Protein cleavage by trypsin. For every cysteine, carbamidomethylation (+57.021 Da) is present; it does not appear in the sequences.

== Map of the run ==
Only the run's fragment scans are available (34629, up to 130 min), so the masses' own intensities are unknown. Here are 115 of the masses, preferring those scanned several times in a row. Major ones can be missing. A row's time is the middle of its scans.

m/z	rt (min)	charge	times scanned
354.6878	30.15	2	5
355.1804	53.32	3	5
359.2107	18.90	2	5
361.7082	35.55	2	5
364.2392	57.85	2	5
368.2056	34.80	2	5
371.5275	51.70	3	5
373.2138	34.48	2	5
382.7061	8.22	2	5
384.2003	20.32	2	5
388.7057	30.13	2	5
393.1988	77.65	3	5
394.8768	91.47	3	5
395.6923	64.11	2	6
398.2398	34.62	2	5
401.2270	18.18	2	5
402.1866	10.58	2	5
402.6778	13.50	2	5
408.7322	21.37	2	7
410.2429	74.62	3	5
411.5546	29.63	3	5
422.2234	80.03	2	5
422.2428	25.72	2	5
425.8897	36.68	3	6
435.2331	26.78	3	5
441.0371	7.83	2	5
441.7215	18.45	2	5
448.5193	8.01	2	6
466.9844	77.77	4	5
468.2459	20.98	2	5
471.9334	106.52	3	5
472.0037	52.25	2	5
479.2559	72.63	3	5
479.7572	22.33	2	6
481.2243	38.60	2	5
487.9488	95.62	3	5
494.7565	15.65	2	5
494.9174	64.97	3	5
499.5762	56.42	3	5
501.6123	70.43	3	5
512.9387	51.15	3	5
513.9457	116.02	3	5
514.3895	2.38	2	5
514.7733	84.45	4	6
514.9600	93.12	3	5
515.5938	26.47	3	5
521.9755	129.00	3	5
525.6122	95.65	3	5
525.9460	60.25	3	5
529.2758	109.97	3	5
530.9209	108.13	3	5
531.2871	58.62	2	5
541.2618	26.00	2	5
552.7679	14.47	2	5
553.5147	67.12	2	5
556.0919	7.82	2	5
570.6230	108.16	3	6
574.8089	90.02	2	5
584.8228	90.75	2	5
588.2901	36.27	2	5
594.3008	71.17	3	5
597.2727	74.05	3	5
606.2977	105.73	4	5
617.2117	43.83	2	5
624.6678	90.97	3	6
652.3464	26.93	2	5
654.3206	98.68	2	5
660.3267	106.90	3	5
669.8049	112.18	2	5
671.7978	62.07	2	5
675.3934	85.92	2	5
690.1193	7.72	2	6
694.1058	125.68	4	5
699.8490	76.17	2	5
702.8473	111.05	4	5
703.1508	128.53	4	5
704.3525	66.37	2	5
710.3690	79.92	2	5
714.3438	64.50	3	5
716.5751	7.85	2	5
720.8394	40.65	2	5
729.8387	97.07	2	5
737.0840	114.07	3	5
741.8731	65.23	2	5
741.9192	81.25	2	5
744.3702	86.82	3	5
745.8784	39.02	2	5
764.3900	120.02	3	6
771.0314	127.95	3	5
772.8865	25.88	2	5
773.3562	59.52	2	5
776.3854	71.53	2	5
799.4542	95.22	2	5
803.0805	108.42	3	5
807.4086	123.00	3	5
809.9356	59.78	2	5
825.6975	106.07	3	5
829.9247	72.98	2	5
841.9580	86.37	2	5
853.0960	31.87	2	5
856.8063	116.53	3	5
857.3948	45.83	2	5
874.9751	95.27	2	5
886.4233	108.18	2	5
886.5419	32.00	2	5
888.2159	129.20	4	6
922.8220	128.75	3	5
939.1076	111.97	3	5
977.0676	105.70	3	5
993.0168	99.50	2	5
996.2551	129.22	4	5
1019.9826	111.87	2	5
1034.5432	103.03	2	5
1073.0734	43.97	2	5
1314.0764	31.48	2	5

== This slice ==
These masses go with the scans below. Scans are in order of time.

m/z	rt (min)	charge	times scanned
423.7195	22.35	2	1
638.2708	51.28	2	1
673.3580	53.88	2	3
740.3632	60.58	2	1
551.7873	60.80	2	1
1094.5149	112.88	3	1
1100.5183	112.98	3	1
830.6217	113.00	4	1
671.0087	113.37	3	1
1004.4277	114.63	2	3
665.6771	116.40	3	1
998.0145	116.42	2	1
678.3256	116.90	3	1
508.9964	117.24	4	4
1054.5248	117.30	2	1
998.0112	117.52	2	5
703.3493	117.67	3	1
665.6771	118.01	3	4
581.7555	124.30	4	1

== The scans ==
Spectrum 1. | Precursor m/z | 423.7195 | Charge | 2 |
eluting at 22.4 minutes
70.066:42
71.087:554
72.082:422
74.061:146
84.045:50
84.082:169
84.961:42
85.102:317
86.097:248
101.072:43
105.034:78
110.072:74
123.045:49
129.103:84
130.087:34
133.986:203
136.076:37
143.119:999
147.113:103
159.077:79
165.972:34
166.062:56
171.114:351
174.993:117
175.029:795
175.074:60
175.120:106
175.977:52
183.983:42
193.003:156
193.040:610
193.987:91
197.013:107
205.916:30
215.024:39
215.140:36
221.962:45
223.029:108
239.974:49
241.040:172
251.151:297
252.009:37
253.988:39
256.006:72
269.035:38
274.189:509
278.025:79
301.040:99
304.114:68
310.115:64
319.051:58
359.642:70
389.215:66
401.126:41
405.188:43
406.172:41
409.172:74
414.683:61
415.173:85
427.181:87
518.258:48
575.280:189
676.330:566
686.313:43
Matches: {"AVTGEDVR": "confident, 99%"}
Assignments: y1 (175.120) | y2 (274.189) | y3 (389.215) | y4 (518.258) | y5 (575.280) | y6 (676.330) | b2 (171.114) | a2 (143.119) | immonium V (72.082) | immonium T (74.061) | immonium E-H2O (84.045)

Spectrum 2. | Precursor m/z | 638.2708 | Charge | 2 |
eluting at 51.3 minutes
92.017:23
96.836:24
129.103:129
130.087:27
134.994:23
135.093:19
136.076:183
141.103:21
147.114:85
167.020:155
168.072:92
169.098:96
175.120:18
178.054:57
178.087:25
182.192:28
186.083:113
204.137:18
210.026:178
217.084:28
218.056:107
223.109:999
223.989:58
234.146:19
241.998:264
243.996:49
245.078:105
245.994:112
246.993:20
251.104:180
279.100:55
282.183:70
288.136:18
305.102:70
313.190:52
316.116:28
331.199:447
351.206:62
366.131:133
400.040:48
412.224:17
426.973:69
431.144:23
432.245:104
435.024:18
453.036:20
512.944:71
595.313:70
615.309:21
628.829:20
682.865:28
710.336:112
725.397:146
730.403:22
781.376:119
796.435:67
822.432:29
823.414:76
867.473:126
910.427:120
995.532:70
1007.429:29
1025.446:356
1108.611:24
Matches: {"SYDEADYTPSK": "confident, 99%"}
Assignments: y1 (147.114) | y2 (234.146) | y3 (331.199) | y4 (432.245) | y5 (595.313) | y6 (710.336) | y7 (781.376) | y8 (910.427) | y9 (1025.446) | b2 (251.104) | b3 (366.131) | y1-H2O (129.103) | y1-NH3 (130.087) | y3-H2O (313.190) | y9-H2O (1007.429) | a2 (223.109) | internal-DE-CO (217.084) | internal-DE (245.078) | internal-YD (279.100) | internal-DEA (316.116) | internal-DEAD (431.144) | immonium Y (136.076)

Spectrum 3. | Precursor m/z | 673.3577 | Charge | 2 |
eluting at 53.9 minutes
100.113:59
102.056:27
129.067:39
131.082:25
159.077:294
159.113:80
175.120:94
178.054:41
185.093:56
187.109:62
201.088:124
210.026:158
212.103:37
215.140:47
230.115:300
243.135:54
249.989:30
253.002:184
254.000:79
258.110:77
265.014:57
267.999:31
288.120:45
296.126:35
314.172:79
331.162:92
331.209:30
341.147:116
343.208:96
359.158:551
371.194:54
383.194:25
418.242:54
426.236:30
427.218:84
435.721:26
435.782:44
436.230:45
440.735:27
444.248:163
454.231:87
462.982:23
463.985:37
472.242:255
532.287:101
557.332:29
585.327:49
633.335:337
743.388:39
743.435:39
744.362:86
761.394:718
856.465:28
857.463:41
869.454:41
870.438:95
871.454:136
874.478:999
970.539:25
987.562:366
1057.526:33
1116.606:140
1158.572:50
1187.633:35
Matches: {"TGAEIIQTNSGVR": "confident, 99%"}
Assignments: y1 (175.120) | y3 (331.209) | y4 (418.242) | y5 (532.287) | y6 (633.335) | y7 (761.394) | y8 (874.478) | y9 (987.562) | y10 (1116.606) | y11 (1187.633) | b2 (159.077) | b3 (230.115) | b4 (359.158) | b5 (472.242) | b6 (585.327) | y7-H2O (743.388) | y7-NH3 (744.362) | y8-H2O (856.465) | y9-NH3 (970.539) | b3-H2O (212.103) | b4-H2O (341.147) | b5-H2O (454.231) | a2 (131.082) | a4 (331.162) | a5 (444.248) | a6 (557.332) | internal-GA (129.067) | internal-AE (201.088) | internal-EI-CO (215.140) | internal-EI (243.135) | internal-GAE (258.110) | internal-AEI (314.172) | internal-GAEI (371.194) | immonium E (102.056)

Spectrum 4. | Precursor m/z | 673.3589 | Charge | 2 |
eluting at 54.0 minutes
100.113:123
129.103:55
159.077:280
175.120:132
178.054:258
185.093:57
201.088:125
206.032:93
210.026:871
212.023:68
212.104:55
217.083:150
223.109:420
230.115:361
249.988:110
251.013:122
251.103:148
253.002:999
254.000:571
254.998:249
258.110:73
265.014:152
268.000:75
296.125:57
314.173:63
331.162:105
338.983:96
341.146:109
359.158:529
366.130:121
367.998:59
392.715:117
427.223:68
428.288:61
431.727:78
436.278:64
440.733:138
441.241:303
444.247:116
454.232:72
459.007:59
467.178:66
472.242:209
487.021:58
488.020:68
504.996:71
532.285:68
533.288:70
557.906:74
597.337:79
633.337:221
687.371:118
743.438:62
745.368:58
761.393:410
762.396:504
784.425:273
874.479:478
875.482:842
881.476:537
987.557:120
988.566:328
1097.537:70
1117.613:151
The same precursor as scan 3 and at about the same time. Recurring here: that scan's b4, b5, y1, y5, y6, y7, y8 and y9.
Matches: {"TGAEIIQTNSGVR": "confident, 99%"}
Assignments: y1 (175.120) | y5 (532.285) | y6 (633.337) | y7 (761.393) | y8 (874.479) | y9 (987.557) | b2 (159.077) | b3 (230.115) | b4 (359.158) | b5 (472.242) | b3-H2O (212.104) | b4-H2O (341.146) | b5-H2O (454.232) | a4 (331.162) | a5 (444.247) | internal-GAE (258.110) | internal-AEI (314.173)
Probable second peptide in the scan: SYDTPPPGGESLK (2+, m/z 674.32): b2 (251.103) | b3 (366.130) | b4 (467.178) | y7 (687.371) | y8 (784.425) | y9 (881.476)

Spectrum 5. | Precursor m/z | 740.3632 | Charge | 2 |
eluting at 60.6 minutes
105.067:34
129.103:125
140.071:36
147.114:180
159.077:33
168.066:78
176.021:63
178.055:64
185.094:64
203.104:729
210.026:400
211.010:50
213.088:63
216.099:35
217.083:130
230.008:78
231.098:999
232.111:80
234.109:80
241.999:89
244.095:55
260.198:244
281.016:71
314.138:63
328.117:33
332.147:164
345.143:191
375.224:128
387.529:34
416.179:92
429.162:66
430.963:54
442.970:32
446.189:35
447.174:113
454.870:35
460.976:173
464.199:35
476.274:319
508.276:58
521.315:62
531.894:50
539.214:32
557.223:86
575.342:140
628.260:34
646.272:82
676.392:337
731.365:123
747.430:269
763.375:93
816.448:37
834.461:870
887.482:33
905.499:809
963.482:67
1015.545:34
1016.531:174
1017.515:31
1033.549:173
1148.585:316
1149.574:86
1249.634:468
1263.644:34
Matches: {"TETDQASATVTDLK": "confident, 99%"}
Assignments: y1 (147.114) | y2 (260.198) | y3 (375.224) | y4 (476.274) | y5 (575.342) | y6 (676.392) | y7 (747.430) | y8 (834.461) | y9 (905.499) | y10 (1033.549) | y11 (1148.585) | y12 (1249.634) | b2 (231.098) | b3 (332.147) | b4 (447.174) | b6 (646.272) | y1-H2O (129.103) | y8-H2O (816.448) | y9-H2O (887.482) | y10-H2O (1015.545) | y10-NH3 (1016.531) | y10-H2O++ (508.276) | b2-H2O (213.088) | b3-H2O (314.138) | b4-H2O (429.162) | b5-H2O (557.223) | b6-H2O (628.260) | a2 (203.104) | prec-H2O++ (731.365) | internal-AS (159.077) | internal-DQ-CO (216.099) | internal-TD (217.083) | internal-DQ (244.095) | internal-TDQ (345.143) | internal-TDQA (416.179)

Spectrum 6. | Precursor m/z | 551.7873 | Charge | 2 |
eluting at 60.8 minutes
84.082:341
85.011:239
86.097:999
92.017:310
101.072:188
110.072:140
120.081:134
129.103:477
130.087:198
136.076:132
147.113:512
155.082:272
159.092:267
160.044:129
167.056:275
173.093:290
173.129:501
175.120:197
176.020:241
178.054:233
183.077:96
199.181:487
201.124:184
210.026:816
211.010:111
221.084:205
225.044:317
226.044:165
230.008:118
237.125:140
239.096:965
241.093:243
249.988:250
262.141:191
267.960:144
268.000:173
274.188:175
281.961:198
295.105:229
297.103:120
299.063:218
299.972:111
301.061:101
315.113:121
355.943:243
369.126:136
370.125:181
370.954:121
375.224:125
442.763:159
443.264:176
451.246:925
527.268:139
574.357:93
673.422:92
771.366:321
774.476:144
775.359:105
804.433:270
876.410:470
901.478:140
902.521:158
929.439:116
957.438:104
Matches: {"LITDDEIQR": "unlikely, 35%"}
Assignments: y1 (175.120) | y6 (775.359) | y7 (876.410) | a2 (199.181) | immonium L/I (86.097) | immonium Q (101.072)

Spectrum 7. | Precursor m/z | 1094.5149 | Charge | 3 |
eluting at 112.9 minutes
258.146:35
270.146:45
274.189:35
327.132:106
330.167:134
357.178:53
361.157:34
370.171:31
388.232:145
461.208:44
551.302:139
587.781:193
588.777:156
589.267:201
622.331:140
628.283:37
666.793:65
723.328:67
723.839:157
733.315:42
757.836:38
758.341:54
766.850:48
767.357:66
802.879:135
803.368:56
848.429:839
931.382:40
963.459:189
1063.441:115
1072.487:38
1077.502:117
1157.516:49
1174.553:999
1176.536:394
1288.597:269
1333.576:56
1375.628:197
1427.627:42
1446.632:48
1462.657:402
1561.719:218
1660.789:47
Matches: {"IDTMQGSSENISSLSAVVSSNPNDPEAYNVR": "confident, 99%"}
Assignments: y2 (274.189) | y3 (388.232) | y4 (551.302) | y5 (622.331) | y7 (848.429) | y8 (963.459) | y9 (1077.502) | y10 (1174.553) | y10++ (587.781) | y11 (1288.597) | y12 (1375.628) | y13 (1462.657) | y14 (1561.719) | y15 (1660.789) | b3 (330.167) | b4 (461.208) | b5 (589.267) | b7 (733.315) | b10 (1063.441) | b11 (1176.536) | y10-NH3 (1157.516) | y13-NH3++ (723.328) | b6-H2O (628.283) | b9-H2O (931.382) | b13-NH3 (1333.576) | internal-SAV (258.146) | internal-PND (327.132) | internal-ENI (357.178) | internal-TMQ (361.157)

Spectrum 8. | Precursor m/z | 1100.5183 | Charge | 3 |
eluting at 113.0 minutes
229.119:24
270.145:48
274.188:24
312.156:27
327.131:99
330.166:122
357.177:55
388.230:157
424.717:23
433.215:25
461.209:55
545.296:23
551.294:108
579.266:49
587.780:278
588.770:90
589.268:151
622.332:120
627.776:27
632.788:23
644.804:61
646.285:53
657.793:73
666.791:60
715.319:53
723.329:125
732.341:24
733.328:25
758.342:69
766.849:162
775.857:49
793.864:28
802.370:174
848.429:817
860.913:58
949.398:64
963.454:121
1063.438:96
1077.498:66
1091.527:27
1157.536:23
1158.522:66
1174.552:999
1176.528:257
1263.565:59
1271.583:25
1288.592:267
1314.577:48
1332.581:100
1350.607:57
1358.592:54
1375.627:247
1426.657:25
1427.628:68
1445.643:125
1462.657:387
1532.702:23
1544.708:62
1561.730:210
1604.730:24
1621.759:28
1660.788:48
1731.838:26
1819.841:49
Matches: {"IDTM(+15.99)QGSSENISSLSAVVSSNPNDPEAYNVR as its M+2 isotope": "probable, 95%"}
Assignments: y2 (274.188) | y3 (388.230) | y4 (551.294) | y5 (622.332) | y7 (848.429) | y7++ (424.717) | y8 (963.454) | y9 (1077.498) | y10 (1174.552) | y10++ (587.780) | y11 (1288.592) | y11++ (644.804) | y12 (1375.627) | y13 (1462.657) | y14 (1561.730) | y15 (1660.788) | y16 (1731.838) | b2 (229.119) | b3 (330.166) | y10-NH3++ (579.266) | y12-NH3 (1358.592) | y13-NH3 (1445.643) | y14-NH3 (1544.708) | b3-H2O (312.156) | internal-PND (327.131) | internal-ENI (357.177)

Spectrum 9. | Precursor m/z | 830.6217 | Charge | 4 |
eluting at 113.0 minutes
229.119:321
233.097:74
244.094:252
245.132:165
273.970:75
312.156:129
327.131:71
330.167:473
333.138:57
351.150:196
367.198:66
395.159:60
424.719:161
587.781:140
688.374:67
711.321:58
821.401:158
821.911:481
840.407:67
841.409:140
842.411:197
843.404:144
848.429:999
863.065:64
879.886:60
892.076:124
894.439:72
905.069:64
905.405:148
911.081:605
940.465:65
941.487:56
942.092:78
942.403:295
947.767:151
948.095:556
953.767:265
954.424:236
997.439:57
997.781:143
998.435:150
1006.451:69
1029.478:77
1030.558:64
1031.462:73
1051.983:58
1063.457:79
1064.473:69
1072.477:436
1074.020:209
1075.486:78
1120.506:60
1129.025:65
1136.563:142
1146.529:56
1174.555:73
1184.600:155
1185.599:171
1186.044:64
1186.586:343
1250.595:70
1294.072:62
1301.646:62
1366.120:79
Matches: no confident match

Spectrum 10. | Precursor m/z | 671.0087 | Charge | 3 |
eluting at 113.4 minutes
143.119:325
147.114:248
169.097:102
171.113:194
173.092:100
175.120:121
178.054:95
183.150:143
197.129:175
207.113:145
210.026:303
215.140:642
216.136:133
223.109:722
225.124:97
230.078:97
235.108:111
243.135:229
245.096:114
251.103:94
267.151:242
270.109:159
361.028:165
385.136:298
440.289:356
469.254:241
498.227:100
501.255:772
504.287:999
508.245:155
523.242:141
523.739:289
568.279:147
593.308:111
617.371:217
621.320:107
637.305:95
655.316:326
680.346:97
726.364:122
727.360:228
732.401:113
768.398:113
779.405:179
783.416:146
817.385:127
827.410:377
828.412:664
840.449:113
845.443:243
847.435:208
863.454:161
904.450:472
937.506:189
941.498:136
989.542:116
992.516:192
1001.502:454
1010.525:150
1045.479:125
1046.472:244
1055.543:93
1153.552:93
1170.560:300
Matches: {"ELLSKYEFPGDDIPM(+15.99)IK": "confident, 99%"}
Assignments: y1 (147.114) | y4 (504.287) | y5 (617.371) | y6 (732.401) | y7 (847.435) | y8 (904.450) | y9 (1001.502) | y9++ (501.255) | y14++ (828.412) | y16++ (941.498) | b2 (243.135) | b7 (863.454) | b8 (1010.525) | y4-CH4SO (440.289) | y8-CH4SO (840.449) | y9-CH4SO (937.506) | y9-CH4SO++ (469.254) | b2-H2O (225.124) | b7-H2O (845.443) | b8-H2O (992.516) | a2 (215.140) | internal-SK (216.136) | internal-PM(+15.99) (245.096) | internal-PGD (270.109) | internal-PGDD (385.136) | internal-SKYE (508.245) | internal-KYEF (568.279)

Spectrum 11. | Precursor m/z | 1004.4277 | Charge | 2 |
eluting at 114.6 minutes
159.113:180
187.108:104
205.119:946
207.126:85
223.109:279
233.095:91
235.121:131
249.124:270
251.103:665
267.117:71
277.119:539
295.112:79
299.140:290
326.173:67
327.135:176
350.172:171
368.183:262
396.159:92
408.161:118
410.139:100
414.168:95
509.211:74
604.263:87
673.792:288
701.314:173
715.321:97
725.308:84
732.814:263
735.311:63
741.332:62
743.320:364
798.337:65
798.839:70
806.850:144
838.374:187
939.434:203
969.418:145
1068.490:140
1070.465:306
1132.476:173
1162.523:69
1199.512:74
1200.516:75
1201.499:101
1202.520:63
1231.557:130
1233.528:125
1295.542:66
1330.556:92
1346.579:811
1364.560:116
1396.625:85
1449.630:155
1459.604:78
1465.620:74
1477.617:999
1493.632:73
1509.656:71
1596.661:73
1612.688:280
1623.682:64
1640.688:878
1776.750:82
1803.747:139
Matches: {"FEMTPHPVEYDMYYSV": "confident, 99%"}
Assignments: y2 (205.119) | y3 (368.183) | b2 (277.119) | b3 (408.161) | b4 (509.211) | b6 (743.320) | b8 (939.434) | b9 (1068.490) | b10 (1231.557) | b11 (1346.579) | b11++ (673.792) | b12 (1477.617) | b13 (1640.688) | b14 (1803.747) | y2-H2O (187.108) | y3-H2O (350.172) | y12-H2O++ (741.332) | b6-H2O (725.308) | b12-H2O (1459.604) | a2 (249.124) | a6 (715.321) | a12 (1449.630) | a13 (1612.688) | internal-PH-CO (207.126) | internal-YS-CO (223.109) | internal-MT (233.095) | internal-PH (235.121) | internal-YS (251.103) | internal-MY-CO (267.117) | internal-MY (295.112) | internal-YY-CO (299.140) | internal-PVE (326.173) | internal-YY (327.135) | internal-YYS-H2O (396.159) | internal-YDM (410.139) | internal-YYS (414.168) | internal-PVEYD (604.263)

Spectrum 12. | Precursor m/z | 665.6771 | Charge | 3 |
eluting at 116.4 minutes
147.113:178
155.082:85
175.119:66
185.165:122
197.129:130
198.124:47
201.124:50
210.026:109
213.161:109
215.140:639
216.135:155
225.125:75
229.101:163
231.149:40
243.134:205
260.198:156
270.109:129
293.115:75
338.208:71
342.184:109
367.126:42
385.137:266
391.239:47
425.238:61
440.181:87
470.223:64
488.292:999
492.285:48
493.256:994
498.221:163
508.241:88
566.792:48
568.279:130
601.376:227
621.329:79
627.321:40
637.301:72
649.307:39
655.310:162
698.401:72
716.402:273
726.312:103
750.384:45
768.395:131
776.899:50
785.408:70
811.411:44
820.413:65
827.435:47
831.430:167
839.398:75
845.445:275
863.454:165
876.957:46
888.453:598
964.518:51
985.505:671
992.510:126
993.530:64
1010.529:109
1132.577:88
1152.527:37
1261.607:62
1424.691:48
Against scan 10, the neutral mass is about 15.99 Da lighter. The peaks in common include that scan's b2, b7, b8 and y1. Moved by the same mass: scan 10's y4 to 488.292, y5 to 601.376, y6 to 716.402, y7 to 831.430, y8 to 888.453.
Matches: {"ELLSKYEFPGDDIPMIK": "confident, 99%"}
Assignments: y1 (147.113) | y2 (260.198) | y3 (391.239) | y4 (488.292) | y5 (601.376) | y6 (716.402) | y7 (831.430) | y8 (888.453) | y9 (985.505) | y9++ (493.256) | y10 (1132.577) | y10++ (566.792) | y11 (1261.607) | y12 (1424.691) | y13++ (776.899) | y14++ (820.413) | y15++ (876.957) | b2 (243.134) | b7 (863.454) | b8 (1010.529) | y14-H2O++ (811.411) | b2-H2O (225.125) | b3-H2O (338.208) | b4-H2O (425.238) | b7-H2O (845.445) | b8-H2O (992.510) | a2 (215.140) | internal-PG (155.082) | internal-SK-H2O (198.124) | internal-LS (201.124) | internal-SK (216.135) | internal-PM (229.101) | internal-PGD (270.109) | internal-YE (293.115) | internal-IPM (342.184) | internal-PGDD (385.137) | internal-YEF (440.181) | internal-LSKY (492.285) | internal-PGDDI (498.221) | internal-SKYE (508.241) | internal-KYEF (568.279)

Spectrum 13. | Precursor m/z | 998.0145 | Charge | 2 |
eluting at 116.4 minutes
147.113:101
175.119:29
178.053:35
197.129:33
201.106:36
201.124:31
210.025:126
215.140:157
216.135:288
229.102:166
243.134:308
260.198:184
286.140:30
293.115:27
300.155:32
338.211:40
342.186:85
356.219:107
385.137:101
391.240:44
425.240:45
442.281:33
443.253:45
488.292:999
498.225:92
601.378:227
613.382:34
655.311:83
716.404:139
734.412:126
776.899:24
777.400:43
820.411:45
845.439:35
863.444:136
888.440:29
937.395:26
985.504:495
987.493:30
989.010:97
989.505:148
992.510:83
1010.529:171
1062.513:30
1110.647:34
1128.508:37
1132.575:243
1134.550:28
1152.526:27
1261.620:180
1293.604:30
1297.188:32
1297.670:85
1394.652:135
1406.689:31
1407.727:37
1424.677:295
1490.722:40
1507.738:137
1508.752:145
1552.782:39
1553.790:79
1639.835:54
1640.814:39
Same neutral mass as scan 12, in a different charge state and at about the same time. The peaks in common include scan 12's y6, y8, y9, y10, y11, y12, y13++ and y14++.
Matches: {"ELLSKYEFPGDDIPMIK": "confident, 99%"}
Assignments: y1 (147.113) | y2 (260.198) | y3 (391.240) | y4 (488.292) | y5 (601.378) | y6 (716.404) | y8 (888.440) | y9 (985.504) | y10 (1132.575) | y11 (1261.620) | y12 (1424.677) | y13 (1552.782) | y13++ (776.899) | y14 (1639.835) | y14++ (820.411) | b2 (243.134) | b3 (356.219) | b4 (443.253) | b6 (734.412) | b7 (863.444) | b8 (1010.529) | b12 (1394.652) | b13 (1507.738) | y12-H2O (1406.689) | b3-H2O (338.211) | b4-H2O (425.240) | b7-H2O (845.439) | b8-H2O (992.510) | b13-NH3 (1490.722) | a2 (215.140) | prec-H2O++ (989.010) | prec-NH3++ (989.505) | internal-PM-CO (201.106) | internal-LS (201.124) | internal-SK (216.135) | internal-PM (229.102) | internal-YE (293.115) | internal-IPM (342.186) | internal-PGDD (385.137) | internal-PGDDI (498.225) | y13++ M+1 (777.400) | b13 M+1 (1508.752)

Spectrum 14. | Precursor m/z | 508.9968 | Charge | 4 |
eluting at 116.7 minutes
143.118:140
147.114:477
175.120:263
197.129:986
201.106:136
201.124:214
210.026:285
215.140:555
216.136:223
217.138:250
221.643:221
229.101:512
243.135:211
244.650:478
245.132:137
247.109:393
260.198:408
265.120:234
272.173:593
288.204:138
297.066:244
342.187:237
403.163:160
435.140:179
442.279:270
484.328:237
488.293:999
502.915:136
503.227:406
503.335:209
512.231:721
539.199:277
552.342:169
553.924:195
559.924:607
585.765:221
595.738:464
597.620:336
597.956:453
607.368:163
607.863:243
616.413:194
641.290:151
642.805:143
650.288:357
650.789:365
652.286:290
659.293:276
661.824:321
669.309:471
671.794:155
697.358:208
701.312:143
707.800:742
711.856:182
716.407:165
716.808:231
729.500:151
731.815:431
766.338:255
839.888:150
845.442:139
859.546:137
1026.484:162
Against scan 13, the neutral mass is about 37.94 Da heavier. Recurring here: that scan's b2, y1, y2, y4 and y6.
Matches: {"ELLSKYEFPGDDIPMIK with a potassium ion in place of a proton (+37.956 Da) (unlocalised)": "probable, 90%"}
Assignments: y1 (147.114) | y2 (260.198) | y4 (488.293) | y4++ (244.650) | y6 (716.407) | y9++ (512.231) | y10++ (585.765) | y11++ (650.288) | y12++ (731.815) | y14+++ (559.924) | y15+++ (597.620) | b2 (243.135) | b11++ (659.293) | b12++ (716.808) | y9-H2O++ (503.227) | y11-H2O++ (641.290) | b7-H2O (845.442) | b11-NH3++ (650.789) | b12-H2O++ (707.800) | a2 (215.140) | internal-PM-CO (201.106) | internal-LS (201.124) | internal-SK (216.136) | internal-MI-CO (217.138) | internal-PM (229.101) | internal-MI (245.132) | internal-IPM (342.187) | y15+++ M+1 (597.956)

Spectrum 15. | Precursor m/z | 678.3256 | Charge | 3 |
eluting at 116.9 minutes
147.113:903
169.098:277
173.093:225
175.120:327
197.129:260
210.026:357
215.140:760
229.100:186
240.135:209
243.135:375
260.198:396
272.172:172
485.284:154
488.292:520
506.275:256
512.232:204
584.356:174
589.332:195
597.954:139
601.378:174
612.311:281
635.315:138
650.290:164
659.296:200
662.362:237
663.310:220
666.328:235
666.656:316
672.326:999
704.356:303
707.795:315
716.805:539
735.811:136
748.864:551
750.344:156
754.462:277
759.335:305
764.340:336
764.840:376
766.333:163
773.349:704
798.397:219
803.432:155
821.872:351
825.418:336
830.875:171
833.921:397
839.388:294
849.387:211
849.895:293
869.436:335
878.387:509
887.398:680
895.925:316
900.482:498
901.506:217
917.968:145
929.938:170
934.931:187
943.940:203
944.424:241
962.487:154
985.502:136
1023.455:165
Against scan 13, this peptide measures about 37.94 Da heavier. Shared peaks include that scan's b2, y1, y2, y4, y5 and y9. Shifted by that mass, divided by the ion's charge: scan 13's y14++ to 839.388.
Matches: {"ELLSKYEFPGDDIPMIK and a calcium ion in place of two protons (+37.947 Da), position not fixed by the fragments": "probable, 90%"}
Assignments: y1 (147.113) | y2 (260.198) | y4 (488.292) | y5 (601.378) | y9 (985.502) | y11++ (650.290) | y14++ (839.388) | y15++ (895.925) | y16+++ (635.315) | b2 (243.135) | b11++ (659.296) | b12++ (716.805) | b13++ (773.349) | b14++ (821.872) | b15++ (887.398) | b16++ (943.940) | y5-NH3 (584.356) | y14-NH3++ (830.875) | b12-H2O++ (707.795) | b13-H2O++ (764.340) | b13-NH3++ (764.840) | b15-H2O++ (878.387) | b16-H2O++ (934.931) | a2 (215.140) | prec-H2O+++ (672.326) | internal-PM (229.100)

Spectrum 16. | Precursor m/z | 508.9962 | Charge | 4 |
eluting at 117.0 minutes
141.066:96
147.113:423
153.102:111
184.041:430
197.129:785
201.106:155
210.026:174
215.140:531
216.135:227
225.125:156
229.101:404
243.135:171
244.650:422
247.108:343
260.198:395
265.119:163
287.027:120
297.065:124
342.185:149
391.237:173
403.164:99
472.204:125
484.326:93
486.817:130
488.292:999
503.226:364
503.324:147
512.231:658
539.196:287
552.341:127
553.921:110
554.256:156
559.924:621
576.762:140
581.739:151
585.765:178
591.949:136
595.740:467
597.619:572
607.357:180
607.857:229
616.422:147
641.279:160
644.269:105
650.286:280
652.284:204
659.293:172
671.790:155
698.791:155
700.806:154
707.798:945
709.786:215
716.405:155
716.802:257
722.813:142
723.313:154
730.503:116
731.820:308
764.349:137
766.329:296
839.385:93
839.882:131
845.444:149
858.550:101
Same neutral mass as scan 15, at another charge and at about the same time. A modification may sit on another residue here, which would move the fragments between the two sites. The peaks in common include scan 15's b2, b12++, y1, y2, y4, y11++ and y14++.
Matches: {"ELLSKYEFPGDDIPMIK and a calcium ion in place of two protons (+37.947 Da), position not fixed by the fragments": "probable, 90%"}
Assignments: y1 (147.113) | y2 (260.198) | y3 (391.237) | y4 (488.292) | y4++ (244.650) | y9++ (512.231) | y10++ (585.765) | y11++ (650.286) | y12++ (731.820) | y14++ (839.385) | y14+++ (559.924) | y15+++ (597.619) | b2 (243.135) | b12++ (716.802) | y9-H2O++ (503.226) | y10-H2O++ (576.762) | y11-H2O++ (641.279) | y12-H2O++ (722.813) | b2-H2O (225.125) | b6-H2O (716.405) | b7-H2O (845.444) | b12-H2O++ (707.798) | a2 (215.140) | internal-PM-CO (201.106) | internal-SK (216.135) | internal-PM (229.101) | internal-IPM (342.185) | y12-H2O++ M+1 (723.313) | y14++ M+1 (839.882)

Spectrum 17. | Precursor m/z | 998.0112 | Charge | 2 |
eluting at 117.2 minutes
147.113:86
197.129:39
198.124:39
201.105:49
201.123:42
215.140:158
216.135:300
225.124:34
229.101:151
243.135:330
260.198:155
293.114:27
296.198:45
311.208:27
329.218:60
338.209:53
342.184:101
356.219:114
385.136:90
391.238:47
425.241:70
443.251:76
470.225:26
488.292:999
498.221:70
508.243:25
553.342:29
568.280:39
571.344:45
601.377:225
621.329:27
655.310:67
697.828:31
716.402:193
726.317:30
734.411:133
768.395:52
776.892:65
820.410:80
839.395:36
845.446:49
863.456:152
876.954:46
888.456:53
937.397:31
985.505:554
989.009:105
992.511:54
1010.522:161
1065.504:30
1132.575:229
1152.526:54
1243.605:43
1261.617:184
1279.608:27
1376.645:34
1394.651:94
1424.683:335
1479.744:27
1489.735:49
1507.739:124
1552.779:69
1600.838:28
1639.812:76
The same neutral mass as scan 12, in a different charge state. Recurring here: that scan's y8, y9, y10, y11, y12, y13++, y14++ and y15++.
Matches: {"ELLSKYEFPGDDIPMIK": "confident, 99%"}
Assignments: y1 (147.113) | y2 (260.198) | y3 (391.238) | y4 (488.292) | y5 (601.377) | y6 (716.402) | y8 (888.456) | y9 (985.505) | y10 (1132.575) | y11 (1261.617) | y12 (1424.683) | y13 (1552.779) | y13++ (776.892) | y14 (1639.812) | y14++ (820.410) | y15++ (876.954) | b2 (243.135) | b3 (356.219) | b4 (443.251) | b5 (571.344) | b6 (734.411) | b7 (863.456) | b8 (1010.522) | b12 (1394.651) | b12++ (697.828) | b13 (1507.739) | y11-H2O (1243.605) | b2-H2O (225.124) | b3-H2O (338.209) | b4-H2O (425.241) | b5-H2O (553.342) | b7-H2O (845.446) | b8-H2O (992.511) | b12-H2O (1376.645) | b13-H2O (1489.735) | a2 (215.140) | a13 (1479.744) | prec-H2O++ (989.009) | internal-SK-H2O (198.124) | internal-PM-CO (201.105) | internal-LS (201.123) | internal-SK (216.135) | internal-PM (229.101) | internal-YE (293.114) | internal-LSK-H2O (311.208) | internal-LSK (329.218) | internal-IPM (342.184) | internal-PGDD (385.136) | internal-PGDDI (498.221) | internal-SKYE (508.243) | internal-KYEF (568.280)

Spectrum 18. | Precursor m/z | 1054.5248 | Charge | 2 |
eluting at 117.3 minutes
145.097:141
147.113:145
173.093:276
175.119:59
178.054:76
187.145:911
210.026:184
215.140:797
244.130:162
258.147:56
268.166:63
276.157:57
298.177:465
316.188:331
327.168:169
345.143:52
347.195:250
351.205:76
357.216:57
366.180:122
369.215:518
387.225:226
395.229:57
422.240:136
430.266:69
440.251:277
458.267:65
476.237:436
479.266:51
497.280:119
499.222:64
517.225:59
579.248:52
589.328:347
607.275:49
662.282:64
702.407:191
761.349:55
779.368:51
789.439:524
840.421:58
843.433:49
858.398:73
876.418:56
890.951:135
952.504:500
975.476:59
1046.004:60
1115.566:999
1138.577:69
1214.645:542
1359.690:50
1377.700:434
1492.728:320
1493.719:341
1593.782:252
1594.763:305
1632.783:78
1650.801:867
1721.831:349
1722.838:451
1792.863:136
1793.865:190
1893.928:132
Matches: {"TLTAAGTDYVYYSLIEAEK": "confident, 99%"}
Assignments: y1 (147.113) | y2 (276.157) | y3 (347.195) | y4 (476.237) | y5 (589.328) | y6 (702.407) | y7 (789.439) | y8 (952.504) | y9 (1115.566) | y10 (1214.645) | y11 (1377.700) | y12 (1492.728) | y13 (1593.782) | y14 (1650.801) | y15 (1721.831) | y16 (1792.863) | y17 (1893.928) | b2 (215.140) | b3 (316.188) | b4 (387.225) | b5 (458.267) | y2-H2O (258.147) | y11-H2O (1359.690) | y14-H2O (1632.783) | b3-H2O (298.177) | b4-H2O (369.215) | b5-H2O (440.251) | b6-H2O (497.280) | b9-H2O (876.418) | b10-H2O (975.476) | a2 (187.145) | a5 (430.266) | prec-NH3++ (1046.004) | internal-TA-CO (145.097) | internal-TA (173.093) | internal-TAA (244.130) | internal-AGTD (345.143) | internal-LTAA (357.216) | y12 M+1 (1493.719) | y15 M+1 (1722.838) | y16 M+1 (1793.865)

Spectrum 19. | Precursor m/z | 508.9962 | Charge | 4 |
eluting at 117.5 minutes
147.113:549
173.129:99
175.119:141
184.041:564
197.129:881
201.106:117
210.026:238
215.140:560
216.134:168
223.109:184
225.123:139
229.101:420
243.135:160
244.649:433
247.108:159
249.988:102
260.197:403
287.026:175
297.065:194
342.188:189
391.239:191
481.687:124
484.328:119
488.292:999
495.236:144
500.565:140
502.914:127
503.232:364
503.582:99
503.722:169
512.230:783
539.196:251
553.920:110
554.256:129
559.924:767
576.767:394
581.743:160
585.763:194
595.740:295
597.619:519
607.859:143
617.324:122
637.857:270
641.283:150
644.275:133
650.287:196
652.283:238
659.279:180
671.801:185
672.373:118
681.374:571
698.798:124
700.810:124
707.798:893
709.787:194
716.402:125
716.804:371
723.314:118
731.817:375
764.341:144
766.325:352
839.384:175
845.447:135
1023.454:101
The same precursor as scan 16 and at about the same time. A modification may sit on another residue here, which would move the fragments between the two sites. Recurring here: that scan's y4++, y9++, y10++, y11++, y12++, y14++, y14+++ and y15+++.
Matches: {"ELLSKYEFPGDDIPMIK with a calcium ion in place of two protons (+37.947 Da); the site is not settled": "probable, 90%"}
Assignments: y1 (147.113) | y2 (260.197) | y3 (391.239) | y4 (488.292) | y4++ (244.649) | y6 (716.402) | y9 (1023.454) | y9++ (512.230) | y10++ (585.763) | y11++ (650.287) | y12++ (731.817) | y14++ (839.384) | y14+++ (559.924) | y15+++ (597.619) | b2 (243.135) | b12++ (716.804) | y9-NH3++ (503.722) | y11-H2O++ (641.283) | b2-H2O (225.123) | b7-H2O (845.447) | b12-H2O++ (707.798) | b13-H2O++ (764.341) | a2 (215.140) | internal-PM-CO (201.106) | internal-SK (216.134) | internal-PM (229.101) | internal-IPM (342.188)

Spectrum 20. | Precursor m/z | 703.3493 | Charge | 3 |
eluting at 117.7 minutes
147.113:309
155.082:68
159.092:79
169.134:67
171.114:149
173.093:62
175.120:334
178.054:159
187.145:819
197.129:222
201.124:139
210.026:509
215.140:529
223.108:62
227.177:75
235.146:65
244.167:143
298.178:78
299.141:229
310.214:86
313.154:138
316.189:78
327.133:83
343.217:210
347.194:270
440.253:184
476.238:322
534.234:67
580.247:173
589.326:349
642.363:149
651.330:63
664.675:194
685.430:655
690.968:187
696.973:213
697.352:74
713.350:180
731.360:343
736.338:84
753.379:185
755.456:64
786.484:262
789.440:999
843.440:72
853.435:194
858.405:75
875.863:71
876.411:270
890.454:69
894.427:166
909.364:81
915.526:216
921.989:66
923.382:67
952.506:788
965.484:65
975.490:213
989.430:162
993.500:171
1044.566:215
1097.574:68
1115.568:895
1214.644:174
Same neutral mass as scan 18, in a different charge state and at about the same time. The peaks in common include that scan's y1, y3, y4, y5, y7, y8, y9 and y10.
Matches: {"TLTAAGTDYVYYSLIEAEK": "probable, 90%"}
Assignments: y1 (147.113) | y3 (347.194) | y4 (476.238) | y5 (589.326) | y7 (789.440) | y8 (952.506) | y9 (1115.568) | y10 (1214.644) | b2 (215.140) | b3 (316.189) | b8 (731.360) | b9 (894.427) | b10 (993.500) | y9-H2O (1097.574) | b2-H2O (197.129) | b3-H2O (298.178) | b5-H2O (440.253) | b8-H2O (713.350) | b9-H2O (876.411) | b10-H2O (975.490) | a2 (187.145) | prec-H2O+++ (697.352) | internal-TA-H2O (155.082) | internal-TA (173.093) | internal-SL (201.124) | internal-LI (227.177)

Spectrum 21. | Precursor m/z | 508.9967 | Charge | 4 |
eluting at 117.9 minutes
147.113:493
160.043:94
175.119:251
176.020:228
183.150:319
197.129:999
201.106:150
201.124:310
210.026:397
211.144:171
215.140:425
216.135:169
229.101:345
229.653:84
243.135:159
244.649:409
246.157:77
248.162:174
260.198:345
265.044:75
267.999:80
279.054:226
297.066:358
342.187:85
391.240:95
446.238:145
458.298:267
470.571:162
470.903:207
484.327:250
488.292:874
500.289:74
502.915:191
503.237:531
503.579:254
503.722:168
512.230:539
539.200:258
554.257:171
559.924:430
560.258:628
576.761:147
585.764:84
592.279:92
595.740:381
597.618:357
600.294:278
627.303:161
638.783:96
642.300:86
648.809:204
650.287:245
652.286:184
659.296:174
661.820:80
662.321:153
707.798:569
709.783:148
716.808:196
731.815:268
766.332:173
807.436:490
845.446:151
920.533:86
Same precursor as scan 16. A modification may sit on another residue here, which would move the fragments between the two sites. Recurring here: that scan's y4, y4++, y9++, y10++, y11++, y12++, y14+++ and y15+++.
Matches: {"ELLSKYEFPGDDIPMIK with a calcium ion in place of two protons (+37.947 Da) (unlocalised)": "probable, 90%"}
Assignments: y1 (147.113) | y2 (260.198) | y3 (391.240) | y4 (488.292) | y4++ (244.649) | y9++ (512.230) | y10++ (585.764) | y11++ (650.287) | y12++ (731.815) | y14+++ (559.924) | y15+++ (597.618) | b2 (243.135) | b11++ (659.296) | b12++ (716.808) | y9-NH3++ (503.722) | y10-H2O++ (576.761) | b7-H2O (845.446) | b12-H2O++ (707.798) | a2 (215.140) | internal-IPM (342.187) | y14+++ M+1 (560.258)

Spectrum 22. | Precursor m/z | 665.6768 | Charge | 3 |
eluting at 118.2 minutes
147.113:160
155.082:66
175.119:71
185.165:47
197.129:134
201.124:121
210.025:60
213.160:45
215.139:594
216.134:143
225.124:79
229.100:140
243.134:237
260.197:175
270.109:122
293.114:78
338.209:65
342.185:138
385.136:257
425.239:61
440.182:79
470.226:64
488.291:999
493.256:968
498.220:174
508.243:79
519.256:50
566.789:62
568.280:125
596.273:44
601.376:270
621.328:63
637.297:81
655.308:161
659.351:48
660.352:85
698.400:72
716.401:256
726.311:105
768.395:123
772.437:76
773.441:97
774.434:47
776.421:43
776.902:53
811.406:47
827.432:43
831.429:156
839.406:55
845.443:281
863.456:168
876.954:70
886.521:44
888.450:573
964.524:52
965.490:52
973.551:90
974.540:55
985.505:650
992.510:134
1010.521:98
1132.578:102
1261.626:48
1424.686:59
The same neutral mass as scan 17, at another charge. Recurring here: that scan's y5, y6, y8, y9, y10, y11, y12 and y15++.
Matches: {"ELLSKYEFPGDDIPMIK": "confident, 99%"}
Assignments: y1 (147.113) | y2 (260.197) | y4 (488.291) | y5 (601.376) | y6 (716.401) | y7 (831.429) | y8 (888.450) | y9 (985.505) | y9++ (493.256) | y10 (1132.578) | y10++ (566.789) | y11 (1261.626) | y12 (1424.686) | y15++ (876.954) | b2 (243.134) | b7 (863.456) | b8 (1010.521) | y6-H2O (698.400) | y14-H2O++ (811.406) | b2-H2O (225.124) | b3-H2O (338.209) | b4-H2O (425.239) | b7-H2O (845.443) | b8-H2O (992.510) | a2 (215.139) | internal-PG (155.082) | internal-LS (201.124) | internal-SK (216.134) | internal-PM (229.100) | internal-PGD (270.109) | internal-YE (293.114) | internal-IPM (342.185) | internal-PGDD (385.136) | internal-YEF (440.182) | internal-PGDDI (498.220) | internal-SKYE (508.243) | internal-KYEF (568.280)

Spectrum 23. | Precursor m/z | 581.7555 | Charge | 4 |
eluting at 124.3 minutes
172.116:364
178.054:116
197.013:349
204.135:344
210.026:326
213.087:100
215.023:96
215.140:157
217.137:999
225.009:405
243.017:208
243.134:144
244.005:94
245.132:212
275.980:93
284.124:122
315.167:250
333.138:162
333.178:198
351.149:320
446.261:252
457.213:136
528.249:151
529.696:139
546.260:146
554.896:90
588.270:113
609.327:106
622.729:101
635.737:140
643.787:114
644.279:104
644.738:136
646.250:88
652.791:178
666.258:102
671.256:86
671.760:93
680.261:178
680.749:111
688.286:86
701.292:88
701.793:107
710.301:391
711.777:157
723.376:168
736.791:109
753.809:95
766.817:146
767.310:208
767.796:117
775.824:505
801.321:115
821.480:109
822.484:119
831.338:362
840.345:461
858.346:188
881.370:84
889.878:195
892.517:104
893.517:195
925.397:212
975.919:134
Matches: no confident match

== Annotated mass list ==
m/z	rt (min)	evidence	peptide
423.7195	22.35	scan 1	AVTGEDVR
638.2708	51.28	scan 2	SYDEADYTPSK
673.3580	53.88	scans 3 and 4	TGAEIIQTNSGVR
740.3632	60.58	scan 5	TETDQASATVTDLK
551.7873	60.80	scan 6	LITDDEIQR (only a guess)
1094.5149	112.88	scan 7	IDTMQGSSENISSLSAVVSSNPNDPEAYNVR
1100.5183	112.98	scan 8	IDTM(+15.99)QGSSENISSLSAVVSSNPNDPEAYNVR as its M+2 isotope
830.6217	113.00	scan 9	unknown
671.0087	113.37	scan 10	ELLSKYEFPGDDIPM(+15.99)IK
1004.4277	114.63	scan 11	FEMTPHPVEYDMYYSV
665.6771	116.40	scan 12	ELLSKYEFPGDDIPMIK
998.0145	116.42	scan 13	ELLSKYEFPGDDIPMIK
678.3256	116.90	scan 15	ELLSKYEFPGDDIPMIK with a calcium ion in place of two protons (+37.947 Da) (unlocalised)
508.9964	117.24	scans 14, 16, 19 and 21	ELLSKYEFPGDDIPMIK and a calcium ion in place of two protons (+37.947 Da), position not fixed by the fragments
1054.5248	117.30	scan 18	TLTAAGTDYVYYSLIEAEK
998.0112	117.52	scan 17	ELLSKYEFPGDDIPMIK
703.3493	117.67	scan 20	TLTAAGTDYVYYSLIEAEK
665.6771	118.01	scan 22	ELLSKYEFPGDDIPMIK
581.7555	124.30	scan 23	unknown